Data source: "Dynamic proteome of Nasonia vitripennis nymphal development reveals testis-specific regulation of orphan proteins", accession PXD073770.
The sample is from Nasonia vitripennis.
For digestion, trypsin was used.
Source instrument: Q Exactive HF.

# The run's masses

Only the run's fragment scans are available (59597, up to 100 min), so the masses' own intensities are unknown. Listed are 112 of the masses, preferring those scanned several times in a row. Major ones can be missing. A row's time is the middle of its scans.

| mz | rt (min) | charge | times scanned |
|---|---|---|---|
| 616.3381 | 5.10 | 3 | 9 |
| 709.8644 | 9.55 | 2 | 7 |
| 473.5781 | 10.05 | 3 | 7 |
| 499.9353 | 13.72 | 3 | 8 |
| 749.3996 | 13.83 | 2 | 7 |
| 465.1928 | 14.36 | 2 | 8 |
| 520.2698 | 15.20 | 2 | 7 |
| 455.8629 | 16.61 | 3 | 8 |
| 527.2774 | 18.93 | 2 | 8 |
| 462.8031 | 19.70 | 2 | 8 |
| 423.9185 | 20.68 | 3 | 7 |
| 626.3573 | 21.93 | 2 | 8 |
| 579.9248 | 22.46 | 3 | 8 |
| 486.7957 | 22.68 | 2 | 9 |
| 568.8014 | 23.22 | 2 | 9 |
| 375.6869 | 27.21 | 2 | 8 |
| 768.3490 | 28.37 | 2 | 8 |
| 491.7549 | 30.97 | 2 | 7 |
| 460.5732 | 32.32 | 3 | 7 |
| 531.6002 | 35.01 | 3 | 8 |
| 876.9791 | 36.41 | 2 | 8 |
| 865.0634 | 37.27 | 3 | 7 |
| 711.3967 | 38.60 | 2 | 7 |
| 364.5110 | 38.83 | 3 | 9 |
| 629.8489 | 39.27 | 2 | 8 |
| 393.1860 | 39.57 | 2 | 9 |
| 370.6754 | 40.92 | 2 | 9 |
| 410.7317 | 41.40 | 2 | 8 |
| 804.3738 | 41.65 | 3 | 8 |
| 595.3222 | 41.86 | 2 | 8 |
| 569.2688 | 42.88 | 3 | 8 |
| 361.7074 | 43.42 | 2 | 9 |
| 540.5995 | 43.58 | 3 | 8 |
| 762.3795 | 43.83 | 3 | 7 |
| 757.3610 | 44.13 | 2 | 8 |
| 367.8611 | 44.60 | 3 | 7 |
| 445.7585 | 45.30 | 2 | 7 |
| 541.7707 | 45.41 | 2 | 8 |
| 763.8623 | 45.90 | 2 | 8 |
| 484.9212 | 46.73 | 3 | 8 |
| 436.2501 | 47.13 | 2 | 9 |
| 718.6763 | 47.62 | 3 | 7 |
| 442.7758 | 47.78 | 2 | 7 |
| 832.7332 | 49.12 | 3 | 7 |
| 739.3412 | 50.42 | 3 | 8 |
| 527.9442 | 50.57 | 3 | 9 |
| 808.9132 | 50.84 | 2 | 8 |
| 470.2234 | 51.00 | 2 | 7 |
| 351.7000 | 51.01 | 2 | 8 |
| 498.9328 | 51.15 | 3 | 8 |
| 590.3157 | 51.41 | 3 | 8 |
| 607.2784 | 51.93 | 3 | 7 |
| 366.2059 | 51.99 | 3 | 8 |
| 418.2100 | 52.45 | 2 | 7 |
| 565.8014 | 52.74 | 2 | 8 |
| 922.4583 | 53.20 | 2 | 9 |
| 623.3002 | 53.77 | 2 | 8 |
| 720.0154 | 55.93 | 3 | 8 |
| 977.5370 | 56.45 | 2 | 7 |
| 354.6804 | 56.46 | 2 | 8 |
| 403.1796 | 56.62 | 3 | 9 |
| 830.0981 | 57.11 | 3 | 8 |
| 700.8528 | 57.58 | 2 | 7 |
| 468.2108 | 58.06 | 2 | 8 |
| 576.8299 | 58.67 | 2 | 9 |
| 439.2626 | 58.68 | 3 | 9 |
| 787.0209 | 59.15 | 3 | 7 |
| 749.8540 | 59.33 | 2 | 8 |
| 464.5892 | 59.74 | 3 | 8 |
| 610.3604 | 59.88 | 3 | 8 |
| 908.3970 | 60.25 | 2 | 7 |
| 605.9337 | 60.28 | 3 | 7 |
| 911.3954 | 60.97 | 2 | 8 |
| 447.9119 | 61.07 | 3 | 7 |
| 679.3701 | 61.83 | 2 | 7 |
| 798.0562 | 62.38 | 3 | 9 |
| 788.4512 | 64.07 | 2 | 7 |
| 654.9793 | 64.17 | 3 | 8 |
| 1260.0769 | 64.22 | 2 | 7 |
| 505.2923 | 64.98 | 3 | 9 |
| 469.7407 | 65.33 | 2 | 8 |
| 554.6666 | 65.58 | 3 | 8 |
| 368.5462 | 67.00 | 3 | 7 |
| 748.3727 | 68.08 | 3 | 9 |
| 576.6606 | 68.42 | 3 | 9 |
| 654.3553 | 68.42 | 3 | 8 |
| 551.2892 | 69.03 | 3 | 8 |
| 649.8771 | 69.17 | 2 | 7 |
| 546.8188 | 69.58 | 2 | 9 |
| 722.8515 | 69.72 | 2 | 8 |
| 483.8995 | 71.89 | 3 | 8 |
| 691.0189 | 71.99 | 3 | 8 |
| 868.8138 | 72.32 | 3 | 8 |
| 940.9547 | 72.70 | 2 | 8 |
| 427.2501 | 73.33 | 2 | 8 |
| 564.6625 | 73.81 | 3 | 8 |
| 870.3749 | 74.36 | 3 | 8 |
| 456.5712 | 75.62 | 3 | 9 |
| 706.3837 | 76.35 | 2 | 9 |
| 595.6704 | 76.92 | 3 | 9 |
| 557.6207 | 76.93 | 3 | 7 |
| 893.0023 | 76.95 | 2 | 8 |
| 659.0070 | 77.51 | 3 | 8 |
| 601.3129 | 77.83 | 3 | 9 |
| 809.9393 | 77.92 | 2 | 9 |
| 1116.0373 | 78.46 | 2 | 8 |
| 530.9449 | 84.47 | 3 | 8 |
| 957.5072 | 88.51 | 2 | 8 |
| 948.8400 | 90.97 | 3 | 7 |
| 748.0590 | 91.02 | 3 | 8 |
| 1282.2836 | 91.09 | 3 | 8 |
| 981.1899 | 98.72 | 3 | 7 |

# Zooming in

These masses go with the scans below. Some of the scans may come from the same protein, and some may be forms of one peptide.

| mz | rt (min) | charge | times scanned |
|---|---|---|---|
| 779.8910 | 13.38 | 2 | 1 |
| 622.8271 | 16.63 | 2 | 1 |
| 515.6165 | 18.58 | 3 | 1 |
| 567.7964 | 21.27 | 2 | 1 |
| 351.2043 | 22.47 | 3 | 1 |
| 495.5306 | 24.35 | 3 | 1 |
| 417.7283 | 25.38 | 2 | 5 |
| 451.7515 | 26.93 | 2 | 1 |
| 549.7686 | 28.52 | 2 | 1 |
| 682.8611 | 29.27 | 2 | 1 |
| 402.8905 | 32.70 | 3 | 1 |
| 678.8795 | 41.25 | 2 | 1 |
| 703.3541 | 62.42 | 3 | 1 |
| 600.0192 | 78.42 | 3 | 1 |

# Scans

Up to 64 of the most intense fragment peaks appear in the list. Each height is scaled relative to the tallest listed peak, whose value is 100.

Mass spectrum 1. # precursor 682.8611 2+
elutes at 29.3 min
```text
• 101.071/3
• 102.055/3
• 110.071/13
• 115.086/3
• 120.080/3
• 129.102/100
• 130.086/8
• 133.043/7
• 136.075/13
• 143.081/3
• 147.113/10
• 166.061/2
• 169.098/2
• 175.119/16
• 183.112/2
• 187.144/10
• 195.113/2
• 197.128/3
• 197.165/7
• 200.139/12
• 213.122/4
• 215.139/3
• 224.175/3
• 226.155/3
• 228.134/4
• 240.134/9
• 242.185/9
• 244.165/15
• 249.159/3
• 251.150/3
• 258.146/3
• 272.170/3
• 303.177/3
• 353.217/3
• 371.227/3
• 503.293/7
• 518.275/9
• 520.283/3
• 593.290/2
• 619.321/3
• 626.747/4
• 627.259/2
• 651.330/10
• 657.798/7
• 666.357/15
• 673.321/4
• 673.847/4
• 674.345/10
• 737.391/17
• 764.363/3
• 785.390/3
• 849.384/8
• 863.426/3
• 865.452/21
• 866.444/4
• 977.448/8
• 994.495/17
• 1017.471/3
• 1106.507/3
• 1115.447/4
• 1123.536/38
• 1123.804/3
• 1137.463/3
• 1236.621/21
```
Annotated peaks: 101.071 -> Q immonium | 102.055 -> E immonium | 136.075 -> Y immonium | 175.119 -> y1 | 224.175 -> b2-H2O | 242.185 -> b2 | 303.177 -> y2 | 353.217 -> b3-H2O | 371.227 -> b3 | 503.293 -> y4 | 666.357 -> y5 | 674.345 -> p-NH3^2 | 737.391 -> y6 | 865.452 -> y7 | 994.495 -> y8 | 1106.507 -> y9-NH3 | 1123.536 -> y9 | 1236.621 -> y10
Proposed peptide: KLEEQAYSLQR
Confidence in the match: 0.99
Source protein: E3 ubiquitin protein ligase (A0A7M7HCZ5)

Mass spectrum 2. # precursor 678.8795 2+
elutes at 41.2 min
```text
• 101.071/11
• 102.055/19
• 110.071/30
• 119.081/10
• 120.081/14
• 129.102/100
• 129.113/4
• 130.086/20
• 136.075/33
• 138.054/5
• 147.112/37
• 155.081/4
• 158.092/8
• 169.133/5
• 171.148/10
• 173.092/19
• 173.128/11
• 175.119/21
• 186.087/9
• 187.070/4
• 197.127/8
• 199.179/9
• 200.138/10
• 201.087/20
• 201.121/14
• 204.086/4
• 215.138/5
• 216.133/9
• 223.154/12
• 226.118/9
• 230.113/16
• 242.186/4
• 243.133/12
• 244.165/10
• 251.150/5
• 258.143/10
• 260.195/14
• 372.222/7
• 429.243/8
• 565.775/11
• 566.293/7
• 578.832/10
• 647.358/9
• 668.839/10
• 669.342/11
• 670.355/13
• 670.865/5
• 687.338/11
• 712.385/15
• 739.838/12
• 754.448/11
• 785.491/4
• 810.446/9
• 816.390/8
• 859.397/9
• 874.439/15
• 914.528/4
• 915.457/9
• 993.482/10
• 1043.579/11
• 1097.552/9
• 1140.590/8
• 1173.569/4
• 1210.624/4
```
Annotated peaks: 101.071 -> Q immonium | 102.055 -> E immonium | 129.102 -> y1-H2O | 129.113 -> R immonium | 130.086 -> y1-NH3 | 147.112 -> y1 | 173.092 -> a2 | 201.087 -> b2 | 242.186 -> y2-H2O | 260.195 -> y2 | 578.832 -> y9^2 | 670.355 -> p-NH3^2 | 785.491 -> y6 | 914.528 -> y7 | 1043.579 -> y8 | 1097.552 -> b9 | 1210.624 -> b10
Proposed peptide: AELEELRQQIK
Confidence in the match: 0.99
Source protein: E3 ubiquitin protein ligase (A0A7M7HCZ5)

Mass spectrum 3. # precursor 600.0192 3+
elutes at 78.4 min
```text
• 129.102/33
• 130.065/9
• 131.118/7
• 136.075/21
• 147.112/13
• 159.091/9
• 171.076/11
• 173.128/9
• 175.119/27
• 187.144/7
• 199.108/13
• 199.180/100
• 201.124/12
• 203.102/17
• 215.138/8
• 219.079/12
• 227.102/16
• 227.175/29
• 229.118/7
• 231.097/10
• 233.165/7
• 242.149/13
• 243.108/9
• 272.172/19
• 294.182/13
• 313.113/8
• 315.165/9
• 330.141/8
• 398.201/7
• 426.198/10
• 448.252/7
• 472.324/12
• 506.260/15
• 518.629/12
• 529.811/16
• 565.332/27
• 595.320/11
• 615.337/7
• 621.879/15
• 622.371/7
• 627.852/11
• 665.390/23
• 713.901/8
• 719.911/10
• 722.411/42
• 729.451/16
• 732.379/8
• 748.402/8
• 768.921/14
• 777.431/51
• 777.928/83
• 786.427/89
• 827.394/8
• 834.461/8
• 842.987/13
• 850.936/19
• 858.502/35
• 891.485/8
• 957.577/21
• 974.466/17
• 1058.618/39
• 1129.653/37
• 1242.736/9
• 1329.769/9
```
Annotated peaks: 173.128 -> int. SL-CO | 175.119 -> y1 | 199.180 -> a2 | 201.124 -> int. SL | 227.175 -> b2 | 229.118 -> int. VE | 242.149 -> int. LQ | 243.108 -> int. QN | 315.165 -> int. NSL | 330.141 -> int. QNS | 472.324 -> y4 | 529.811 -> y9^2 | 565.332 -> y10^2 | 621.879 -> y11^2 | 665.390 -> y12^2 | 713.901 -> y13-NH3^2 | 722.411 -> y13^2 | 777.431 -> y14-H2O^2 | 777.928 -> y14-NH3^2 | 834.461 -> y15-NH3^2 | 842.987 -> y15^2 | 858.502 -> y7 | 957.577 -> y8 | 1058.618 -> y9 | 1129.653 -> y10 | 1242.736 -> y11 | 1329.769 -> y12
Proposed peptide: LLQNSLATVEKELALR
Confidence in the match: 0.99
Source protein: E3 ubiquitin protein ligase (A0A7M7HCZ5)

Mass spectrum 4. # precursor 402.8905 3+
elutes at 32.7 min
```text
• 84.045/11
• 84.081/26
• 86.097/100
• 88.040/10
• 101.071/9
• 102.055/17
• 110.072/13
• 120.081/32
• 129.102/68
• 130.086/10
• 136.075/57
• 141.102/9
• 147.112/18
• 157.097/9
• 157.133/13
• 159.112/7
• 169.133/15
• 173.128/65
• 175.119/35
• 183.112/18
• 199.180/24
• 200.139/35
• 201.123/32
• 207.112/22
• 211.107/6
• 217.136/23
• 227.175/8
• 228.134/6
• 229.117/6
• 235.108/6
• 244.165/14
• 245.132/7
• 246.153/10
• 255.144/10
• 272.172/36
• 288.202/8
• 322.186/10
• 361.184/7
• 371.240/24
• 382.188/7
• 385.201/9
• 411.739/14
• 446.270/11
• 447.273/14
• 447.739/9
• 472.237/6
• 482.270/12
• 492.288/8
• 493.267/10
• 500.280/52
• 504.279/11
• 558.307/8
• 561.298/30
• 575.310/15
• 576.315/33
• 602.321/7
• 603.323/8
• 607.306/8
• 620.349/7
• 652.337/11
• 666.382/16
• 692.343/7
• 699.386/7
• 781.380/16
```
Annotated peaks: 84.045 -> E-H2O immonium | 84.081 -> K-NH3 immonium | 102.055 -> E immonium | 136.075 -> Y immonium | 175.119 -> y1 | 211.107 -> b3^2 | 255.144 -> y2-NH3 | 272.172 -> y2 | 371.240 -> y3 | 482.270 -> y4-H2O | 500.280 -> y4 | 607.306 -> b5
Proposed peptide: YKEVSVEVPR isolated at M+1
Confidence in the match: 0.99
Source protein: E3 ubiquitin protein ligase (A0A7M7HCZ5)

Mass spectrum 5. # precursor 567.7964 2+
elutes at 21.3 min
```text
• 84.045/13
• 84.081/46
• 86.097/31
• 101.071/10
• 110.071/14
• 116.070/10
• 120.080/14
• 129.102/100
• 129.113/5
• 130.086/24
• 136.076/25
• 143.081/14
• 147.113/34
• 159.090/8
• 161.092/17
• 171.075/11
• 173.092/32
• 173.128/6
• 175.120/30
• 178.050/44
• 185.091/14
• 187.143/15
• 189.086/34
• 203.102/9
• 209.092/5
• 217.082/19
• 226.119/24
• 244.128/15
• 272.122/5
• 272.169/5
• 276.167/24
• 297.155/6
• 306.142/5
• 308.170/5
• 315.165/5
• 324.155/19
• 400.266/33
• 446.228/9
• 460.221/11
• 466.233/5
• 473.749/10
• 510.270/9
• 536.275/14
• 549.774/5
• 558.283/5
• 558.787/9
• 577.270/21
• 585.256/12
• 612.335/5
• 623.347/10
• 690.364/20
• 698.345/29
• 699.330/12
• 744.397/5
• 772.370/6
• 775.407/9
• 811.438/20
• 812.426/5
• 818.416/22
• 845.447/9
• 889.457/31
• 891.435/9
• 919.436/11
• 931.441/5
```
Annotated peaks: 84.045 -> E-H2O immonium | 84.081 -> K-NH3 immonium | 86.097 -> L/I immonium | 101.071 -> Q immonium | 129.113 -> R immonium | 175.120 -> y1 | 226.119 -> b2-H2O | 244.128 -> b2 | 272.122 -> int. AAE | 297.155 -> b3-H2O | 315.165 -> b3 | 446.228 -> y4 | 558.283 -> p-NH3^2 | 558.787 -> p-NH3^2 isotope | 577.270 -> y5 | 690.364 -> y6 | 818.416 -> y7 | 889.457 -> y8
Proposed peptide: DKAQLMAAER isolated at M+2
Confidence in the match: 0.99
Source protein: E3 ubiquitin protein ligase (A0A7M7HCZ5)

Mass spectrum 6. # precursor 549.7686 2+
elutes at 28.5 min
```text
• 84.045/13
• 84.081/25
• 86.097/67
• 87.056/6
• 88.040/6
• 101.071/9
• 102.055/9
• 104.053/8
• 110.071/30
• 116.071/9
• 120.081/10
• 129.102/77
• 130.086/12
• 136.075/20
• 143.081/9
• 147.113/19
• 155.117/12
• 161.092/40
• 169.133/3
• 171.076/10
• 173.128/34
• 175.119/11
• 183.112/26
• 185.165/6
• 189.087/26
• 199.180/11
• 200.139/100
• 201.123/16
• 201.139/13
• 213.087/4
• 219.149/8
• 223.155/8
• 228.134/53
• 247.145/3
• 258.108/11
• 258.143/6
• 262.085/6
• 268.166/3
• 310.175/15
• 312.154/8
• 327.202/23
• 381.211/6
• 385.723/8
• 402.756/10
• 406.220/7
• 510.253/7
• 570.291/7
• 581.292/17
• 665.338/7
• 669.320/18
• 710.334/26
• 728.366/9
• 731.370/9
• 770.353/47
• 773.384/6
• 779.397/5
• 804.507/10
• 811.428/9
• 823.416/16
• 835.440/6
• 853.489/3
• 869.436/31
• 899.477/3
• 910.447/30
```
Annotated peaks: 84.045 -> E-H2O immonium | 84.081 -> K-NH3 immonium | 86.097 -> L/I immonium | 102.055 -> E immonium | 129.102 -> y1-H2O | 130.086 -> y1-NH3 | 136.075 -> Y immonium | 147.113 -> y1 | 161.092 -> a2 | 171.076 -> b2-H2O | 189.087 -> b2 | 258.108 -> b3-H2O | 310.175 -> y2 | 381.211 -> y3 | 510.253 -> y4 | 581.292 -> y5 | 710.334 -> y6 | 823.416 -> y7 | 910.447 -> y8
Proposed peptide: TSSLEAEAYK
Confidence in the match: 0.99
Source protein: E3 ubiquitin protein ligase (A0A7M7HCZ5)

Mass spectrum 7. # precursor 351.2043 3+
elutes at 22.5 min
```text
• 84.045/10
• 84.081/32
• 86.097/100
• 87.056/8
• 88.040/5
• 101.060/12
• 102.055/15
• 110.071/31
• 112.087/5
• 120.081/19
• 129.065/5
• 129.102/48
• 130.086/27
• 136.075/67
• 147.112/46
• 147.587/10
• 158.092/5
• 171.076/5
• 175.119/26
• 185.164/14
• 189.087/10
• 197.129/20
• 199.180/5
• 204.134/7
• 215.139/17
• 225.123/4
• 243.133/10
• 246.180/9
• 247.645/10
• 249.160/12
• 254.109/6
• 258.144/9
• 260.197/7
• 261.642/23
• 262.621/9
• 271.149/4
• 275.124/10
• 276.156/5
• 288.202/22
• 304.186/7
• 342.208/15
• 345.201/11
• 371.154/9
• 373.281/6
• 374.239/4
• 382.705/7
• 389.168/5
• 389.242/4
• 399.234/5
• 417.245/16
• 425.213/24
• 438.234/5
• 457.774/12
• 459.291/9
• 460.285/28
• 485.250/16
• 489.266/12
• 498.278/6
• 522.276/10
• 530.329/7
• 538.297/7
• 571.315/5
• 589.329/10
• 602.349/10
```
Annotated peaks: 84.045 -> E-H2O immonium | 86.097 -> L/I immonium | 102.055 -> E immonium | 110.071 -> H immonium | 112.087 -> R-NH3 immonium | 147.587 -> b2^2 | 158.092 -> y1-NH3 | 175.119 -> y1 | 261.642 -> b4^2 | 276.156 -> b2-H2O | 288.202 -> y2 | 345.201 -> p-H2O^3 | 382.705 -> b6^2 | 399.234 -> y3-H2O | 417.245 -> y3 | 457.774 -> y7^2 | 522.276 -> b4 | 530.329 -> y4
Proposed peptide: HRVEIELR
Confidence in the match: 0.99
Source protein: E3 ubiquitin protein ligase (A0A7M7HCZ5)

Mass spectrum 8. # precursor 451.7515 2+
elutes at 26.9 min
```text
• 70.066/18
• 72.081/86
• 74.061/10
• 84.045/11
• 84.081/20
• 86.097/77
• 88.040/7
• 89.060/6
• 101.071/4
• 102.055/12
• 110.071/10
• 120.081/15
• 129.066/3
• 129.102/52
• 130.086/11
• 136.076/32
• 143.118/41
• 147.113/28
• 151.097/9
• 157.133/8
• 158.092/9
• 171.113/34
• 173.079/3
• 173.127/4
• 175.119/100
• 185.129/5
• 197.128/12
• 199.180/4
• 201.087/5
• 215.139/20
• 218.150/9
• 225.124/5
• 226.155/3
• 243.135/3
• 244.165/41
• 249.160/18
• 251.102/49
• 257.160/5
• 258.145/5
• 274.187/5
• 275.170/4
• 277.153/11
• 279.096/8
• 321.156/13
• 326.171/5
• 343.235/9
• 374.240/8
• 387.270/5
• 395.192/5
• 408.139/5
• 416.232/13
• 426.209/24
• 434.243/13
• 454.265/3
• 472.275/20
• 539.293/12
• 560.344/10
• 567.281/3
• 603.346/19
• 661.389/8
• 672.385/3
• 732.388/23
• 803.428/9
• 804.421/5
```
Annotated peaks: 72.081 -> V immonium | 84.045 -> E-H2O immonium | 86.097 -> L/I immonium | 102.055 -> E immonium | 143.118 -> a2 | 158.092 -> y1-NH3 | 171.113 -> b2 | 175.119 -> y1 | 257.160 -> y2-NH3 | 274.187 -> y2 | 387.270 -> y3 | 603.346 -> y5 | 732.388 -> y6 | 803.428 -> y7
Proposed peptide: VAESELVR
Confidence in the match: 0.99
Source protein: E3 ubiquitin protein ligase (A0A7M7HCZ5)

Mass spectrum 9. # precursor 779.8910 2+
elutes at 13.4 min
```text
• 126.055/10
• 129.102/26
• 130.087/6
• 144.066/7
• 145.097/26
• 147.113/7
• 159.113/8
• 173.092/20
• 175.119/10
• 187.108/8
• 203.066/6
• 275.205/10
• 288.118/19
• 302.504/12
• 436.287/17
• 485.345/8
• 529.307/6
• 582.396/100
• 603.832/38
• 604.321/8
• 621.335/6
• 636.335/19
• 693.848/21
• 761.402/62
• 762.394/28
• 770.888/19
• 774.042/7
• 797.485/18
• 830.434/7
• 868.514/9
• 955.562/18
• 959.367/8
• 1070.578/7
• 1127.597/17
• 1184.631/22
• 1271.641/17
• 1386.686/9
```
Annotated peaks: 129.102 -> y1-H2O | 130.087 -> y1-NH3 | 145.097 -> a2 | 147.113 -> y1 | 173.092 -> b2 | 203.066 -> int. DS | 275.205 -> y2 | 288.118 -> b3 | 485.345 -> y4 | 582.396 -> y5 | 636.335 -> y13^2 | 693.848 -> y14^2 | 770.888 -> p-H2O^2 | 797.485 -> y7 | 868.514 -> y8 | 955.562 -> y9 | 959.367 -> b11-H2O | 1070.578 -> y10 | 1127.597 -> y11 | 1184.631 -> y12 | 1271.641 -> y13 | 1386.686 -> y14
Proposed peptide: TADSGGDSASQPPIKK
Confidence in the match: 0.99
Source protein: E3 ubiquitin protein ligase (A0A7M7HCZ5)

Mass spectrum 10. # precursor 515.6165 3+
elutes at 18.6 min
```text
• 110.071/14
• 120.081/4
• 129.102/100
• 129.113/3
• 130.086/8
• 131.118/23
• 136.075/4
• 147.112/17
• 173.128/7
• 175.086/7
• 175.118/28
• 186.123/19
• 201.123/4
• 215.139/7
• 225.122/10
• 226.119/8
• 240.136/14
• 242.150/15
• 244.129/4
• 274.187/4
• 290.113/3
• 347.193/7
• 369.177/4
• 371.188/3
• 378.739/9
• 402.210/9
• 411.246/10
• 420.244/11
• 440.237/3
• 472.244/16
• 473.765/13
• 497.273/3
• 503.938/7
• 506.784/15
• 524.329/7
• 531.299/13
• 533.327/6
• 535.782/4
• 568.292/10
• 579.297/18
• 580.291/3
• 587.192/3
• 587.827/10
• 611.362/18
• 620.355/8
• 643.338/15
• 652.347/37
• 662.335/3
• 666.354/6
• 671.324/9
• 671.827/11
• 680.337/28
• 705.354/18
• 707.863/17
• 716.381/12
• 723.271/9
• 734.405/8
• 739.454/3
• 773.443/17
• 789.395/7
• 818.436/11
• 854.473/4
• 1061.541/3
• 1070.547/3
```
Annotated peaks: 110.071 -> H immonium | 129.113 -> R immonium | 175.118 -> y1 | 225.122 -> b2-NH3 | 242.150 -> b2 | 371.188 -> b3 | 440.237 -> y3 | 473.765 -> y7^2 | 568.292 -> y4 | 587.827 -> y9^2 | 643.338 -> y10-H2O^2 | 652.347 -> y10^2 | 705.354 -> y5 | 707.863 -> y11-NH3^2 | 716.381 -> y11^2 | 818.436 -> y6 | 1061.541 -> y8
Proposed peptide: LQELDKLHQQHR
Confidence in the match: 0.99
Source protein: E3 ubiquitin protein ligase (A0A7M7HCZ5)

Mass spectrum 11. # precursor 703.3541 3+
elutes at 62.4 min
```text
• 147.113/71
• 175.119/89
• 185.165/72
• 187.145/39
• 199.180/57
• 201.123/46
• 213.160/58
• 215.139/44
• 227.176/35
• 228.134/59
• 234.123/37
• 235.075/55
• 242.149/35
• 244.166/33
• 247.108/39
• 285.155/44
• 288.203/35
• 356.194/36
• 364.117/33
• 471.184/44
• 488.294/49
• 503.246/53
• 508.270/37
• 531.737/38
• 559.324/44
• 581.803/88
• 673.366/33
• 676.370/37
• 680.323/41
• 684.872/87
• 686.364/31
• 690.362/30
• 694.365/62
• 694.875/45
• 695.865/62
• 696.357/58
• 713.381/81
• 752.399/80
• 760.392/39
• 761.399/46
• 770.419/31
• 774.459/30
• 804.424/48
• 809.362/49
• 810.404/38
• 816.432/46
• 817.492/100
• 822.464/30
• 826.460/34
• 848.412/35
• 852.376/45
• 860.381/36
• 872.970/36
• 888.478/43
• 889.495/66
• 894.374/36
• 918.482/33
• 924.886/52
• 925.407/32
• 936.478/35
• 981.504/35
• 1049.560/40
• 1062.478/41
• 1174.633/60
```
Annotated peaks: 175.119 -> y1 | 235.075 -> b2 | 288.203 -> y2 | 364.117 -> b3 | 559.324 -> y5 | 752.399 -> y14^2 | 816.432 -> y15^2 | 872.970 -> y16^2 | 888.478 -> y8 | 1174.633 -> y11
Proposed peptide: M[+15.9949]SELQDTITGKDTLAAELR
Confidence in the match: 0.99
Source protein: E3 ubiquitin protein ligase (A0A7M7HCZ5)

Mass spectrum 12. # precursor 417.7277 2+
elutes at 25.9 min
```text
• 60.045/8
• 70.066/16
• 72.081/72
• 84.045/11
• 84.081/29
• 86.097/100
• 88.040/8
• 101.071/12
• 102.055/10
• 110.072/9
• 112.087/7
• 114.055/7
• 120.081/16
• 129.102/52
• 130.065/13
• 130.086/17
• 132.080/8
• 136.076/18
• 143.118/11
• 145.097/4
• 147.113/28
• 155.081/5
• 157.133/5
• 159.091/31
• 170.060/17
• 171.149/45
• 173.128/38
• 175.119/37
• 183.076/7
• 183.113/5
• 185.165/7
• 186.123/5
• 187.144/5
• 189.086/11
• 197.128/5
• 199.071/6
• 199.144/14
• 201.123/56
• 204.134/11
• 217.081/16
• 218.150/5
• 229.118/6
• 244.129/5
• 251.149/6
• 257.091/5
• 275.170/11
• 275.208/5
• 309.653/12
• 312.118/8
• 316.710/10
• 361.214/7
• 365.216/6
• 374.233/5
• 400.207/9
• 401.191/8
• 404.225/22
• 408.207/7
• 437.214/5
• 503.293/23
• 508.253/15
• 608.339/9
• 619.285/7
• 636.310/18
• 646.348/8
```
Annotated peaks: 72.081 -> V immonium | 84.045 -> Q-NH3 immonium | 88.040 -> D immonium | 101.071 -> Q immonium | 112.087 -> R-NH3 immonium | 120.081 -> F immonium | 171.149 -> a2 | 175.119 -> y1 | 199.144 -> b2 | 309.653 -> y5-H2O^2 | 437.214 -> y3 | 508.253 -> y4 | 619.285 -> y5-NH3 | 636.310 -> y5
Proposed peptide: VVQAFDR
Confidence in the match: 0.90
Source protein: E3 ubiquitin protein ligase (A0A7M7HCZ5)

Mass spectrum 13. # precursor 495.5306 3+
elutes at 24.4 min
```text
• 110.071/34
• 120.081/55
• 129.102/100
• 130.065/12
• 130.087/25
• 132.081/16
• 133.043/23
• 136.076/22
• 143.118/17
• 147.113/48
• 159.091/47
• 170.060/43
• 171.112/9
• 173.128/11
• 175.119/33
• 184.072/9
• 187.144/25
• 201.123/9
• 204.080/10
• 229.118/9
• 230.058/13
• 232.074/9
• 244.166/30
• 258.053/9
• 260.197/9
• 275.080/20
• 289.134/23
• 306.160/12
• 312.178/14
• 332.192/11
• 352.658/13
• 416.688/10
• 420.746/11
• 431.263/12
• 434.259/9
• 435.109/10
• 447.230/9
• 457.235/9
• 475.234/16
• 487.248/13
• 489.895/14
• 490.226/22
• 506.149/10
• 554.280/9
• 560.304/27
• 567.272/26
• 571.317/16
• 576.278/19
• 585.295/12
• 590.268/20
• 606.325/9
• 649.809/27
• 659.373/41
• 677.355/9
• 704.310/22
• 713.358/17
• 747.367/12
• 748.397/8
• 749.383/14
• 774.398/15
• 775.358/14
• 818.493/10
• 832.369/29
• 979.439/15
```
Annotated peaks: 110.071 -> H immonium | 120.081 -> F immonium | 133.043 -> a1 | 136.076 -> Y immonium | 175.119 -> y1 | 258.053 -> b2-NH3 | 275.080 -> b2 | 312.178 -> y2 | 352.658 -> y5^2 | 416.688 -> y7^2 | 435.109 -> b3 | 475.234 -> y3 | 490.226 -> y8^2 | 506.149 -> b4 | 590.268 -> y4 | 704.310 -> y5 | 775.358 -> y6 | 832.369 -> y7 | 979.439 -> y8
Proposed peptide: C[+57.0215]NC[+57.0215]AFGANDYHR
Confidence in the match: 0.99
Source protein: E3 ubiquitin protein ligase (A0A7M7HCZ5)
Probably mixed in: KQAEQQLVEVNAK [z=3] - 147.113 -> y1 | 332.192 -> y3 | 431.263 -> y4 | 560.304 -> y5 | 585.295 -> b5 | 659.373 -> y6 | 713.358 -> b6

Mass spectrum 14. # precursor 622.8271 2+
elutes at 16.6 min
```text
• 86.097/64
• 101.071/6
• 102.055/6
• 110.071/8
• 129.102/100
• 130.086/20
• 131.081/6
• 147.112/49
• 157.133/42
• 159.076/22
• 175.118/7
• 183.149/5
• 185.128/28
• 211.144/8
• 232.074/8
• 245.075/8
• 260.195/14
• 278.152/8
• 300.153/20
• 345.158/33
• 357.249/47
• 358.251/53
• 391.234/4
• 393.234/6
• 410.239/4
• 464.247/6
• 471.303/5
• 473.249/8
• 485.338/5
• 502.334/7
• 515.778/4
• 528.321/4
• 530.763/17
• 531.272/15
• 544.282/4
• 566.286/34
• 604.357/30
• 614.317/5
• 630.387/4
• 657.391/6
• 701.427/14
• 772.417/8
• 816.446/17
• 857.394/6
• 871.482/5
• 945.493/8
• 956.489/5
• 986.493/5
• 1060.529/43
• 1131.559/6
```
Annotated peaks: 86.097 -> L/I immonium | 101.071 -> Q immonium | 102.055 -> E immonium | 129.102 -> y1-H2O | 130.086 -> y1-NH3 | 147.112 -> y1 | 157.133 -> a2 | 185.128 -> b2 | 245.075 -> int. DE | 260.195 -> y2 | 300.153 -> b3 | 464.247 -> y8-H2O^2 | 473.249 -> y8^2 | 502.334 -> y4 | 530.763 -> y9^2 | 566.286 -> y10^2 | 614.317 -> p-NH3^2 | 630.387 -> y5 | 701.427 -> y6 | 816.446 -> y7 | 945.493 -> y8 | 1060.529 -> y9 | 1131.559 -> y10
Proposed peptide: LADEDAQNKIK
Confidence in the match: 0.99
Source protein: E3 ubiquitin protein ligase (A0A7M7HCZ5)

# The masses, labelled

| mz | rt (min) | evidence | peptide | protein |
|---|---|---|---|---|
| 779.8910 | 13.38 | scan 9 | TADSGGDSASQPPIKK | E3 ubiquitin protein ligase (A0A7M7HCZ5) |
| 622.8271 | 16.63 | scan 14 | LADEDAQNKIK | E3 ubiquitin protein ligase (A0A7M7HCZ5) |
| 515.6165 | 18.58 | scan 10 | LQELDKLHQQHR | E3 ubiquitin protein ligase (A0A7M7HCZ5) |
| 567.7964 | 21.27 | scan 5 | DKAQLMAAER isolated at M+2 | E3 ubiquitin protein ligase (A0A7M7HCZ5) |
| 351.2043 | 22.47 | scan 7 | HRVEIELR | E3 ubiquitin protein ligase (A0A7M7HCZ5) |
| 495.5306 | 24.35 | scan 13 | C[+57.0215]NC[+57.0215]AFGANDYHR | E3 ubiquitin protein ligase (A0A7M7HCZ5) |
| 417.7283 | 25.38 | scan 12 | VVQAFDR | E3 ubiquitin protein ligase (A0A7M7HCZ5) |
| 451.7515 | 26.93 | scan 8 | VAESELVR | E3 ubiquitin protein ligase (A0A7M7HCZ5) |
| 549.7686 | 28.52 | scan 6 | TSSLEAEAYK | E3 ubiquitin protein ligase (A0A7M7HCZ5) |
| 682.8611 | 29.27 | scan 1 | KLEEQAYSLQR | E3 ubiquitin protein ligase (A0A7M7HCZ5) |
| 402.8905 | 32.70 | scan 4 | YKEVSVEVPR isolated at M+1 | E3 ubiquitin protein ligase (A0A7M7HCZ5) |
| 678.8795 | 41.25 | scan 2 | AELEELRQQIK | E3 ubiquitin protein ligase (A0A7M7HCZ5) |
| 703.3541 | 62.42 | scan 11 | M[+15.9949]SELQDTITGKDTLAAELR | E3 ubiquitin protein ligase (A0A7M7HCZ5) |
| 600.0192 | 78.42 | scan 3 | LLQNSLATVEKELALR | E3 ubiquitin protein ligase (A0A7M7HCZ5) |

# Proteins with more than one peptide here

- Scans 1, 2, 3, 4, 5, 6, 7, 8, 9, 10, 11, 12, 13 and 14: 14 peptides of E3 ubiquitin protein ligase (A0A7M7HCZ5). These scans cover residues 5-20, 57-64, 152-158, 218-236, 315-326, 473-482, 599-606, 638-647, 651-661, 674-695, 796-811, 854-863 and 945-956 of its 961 residues.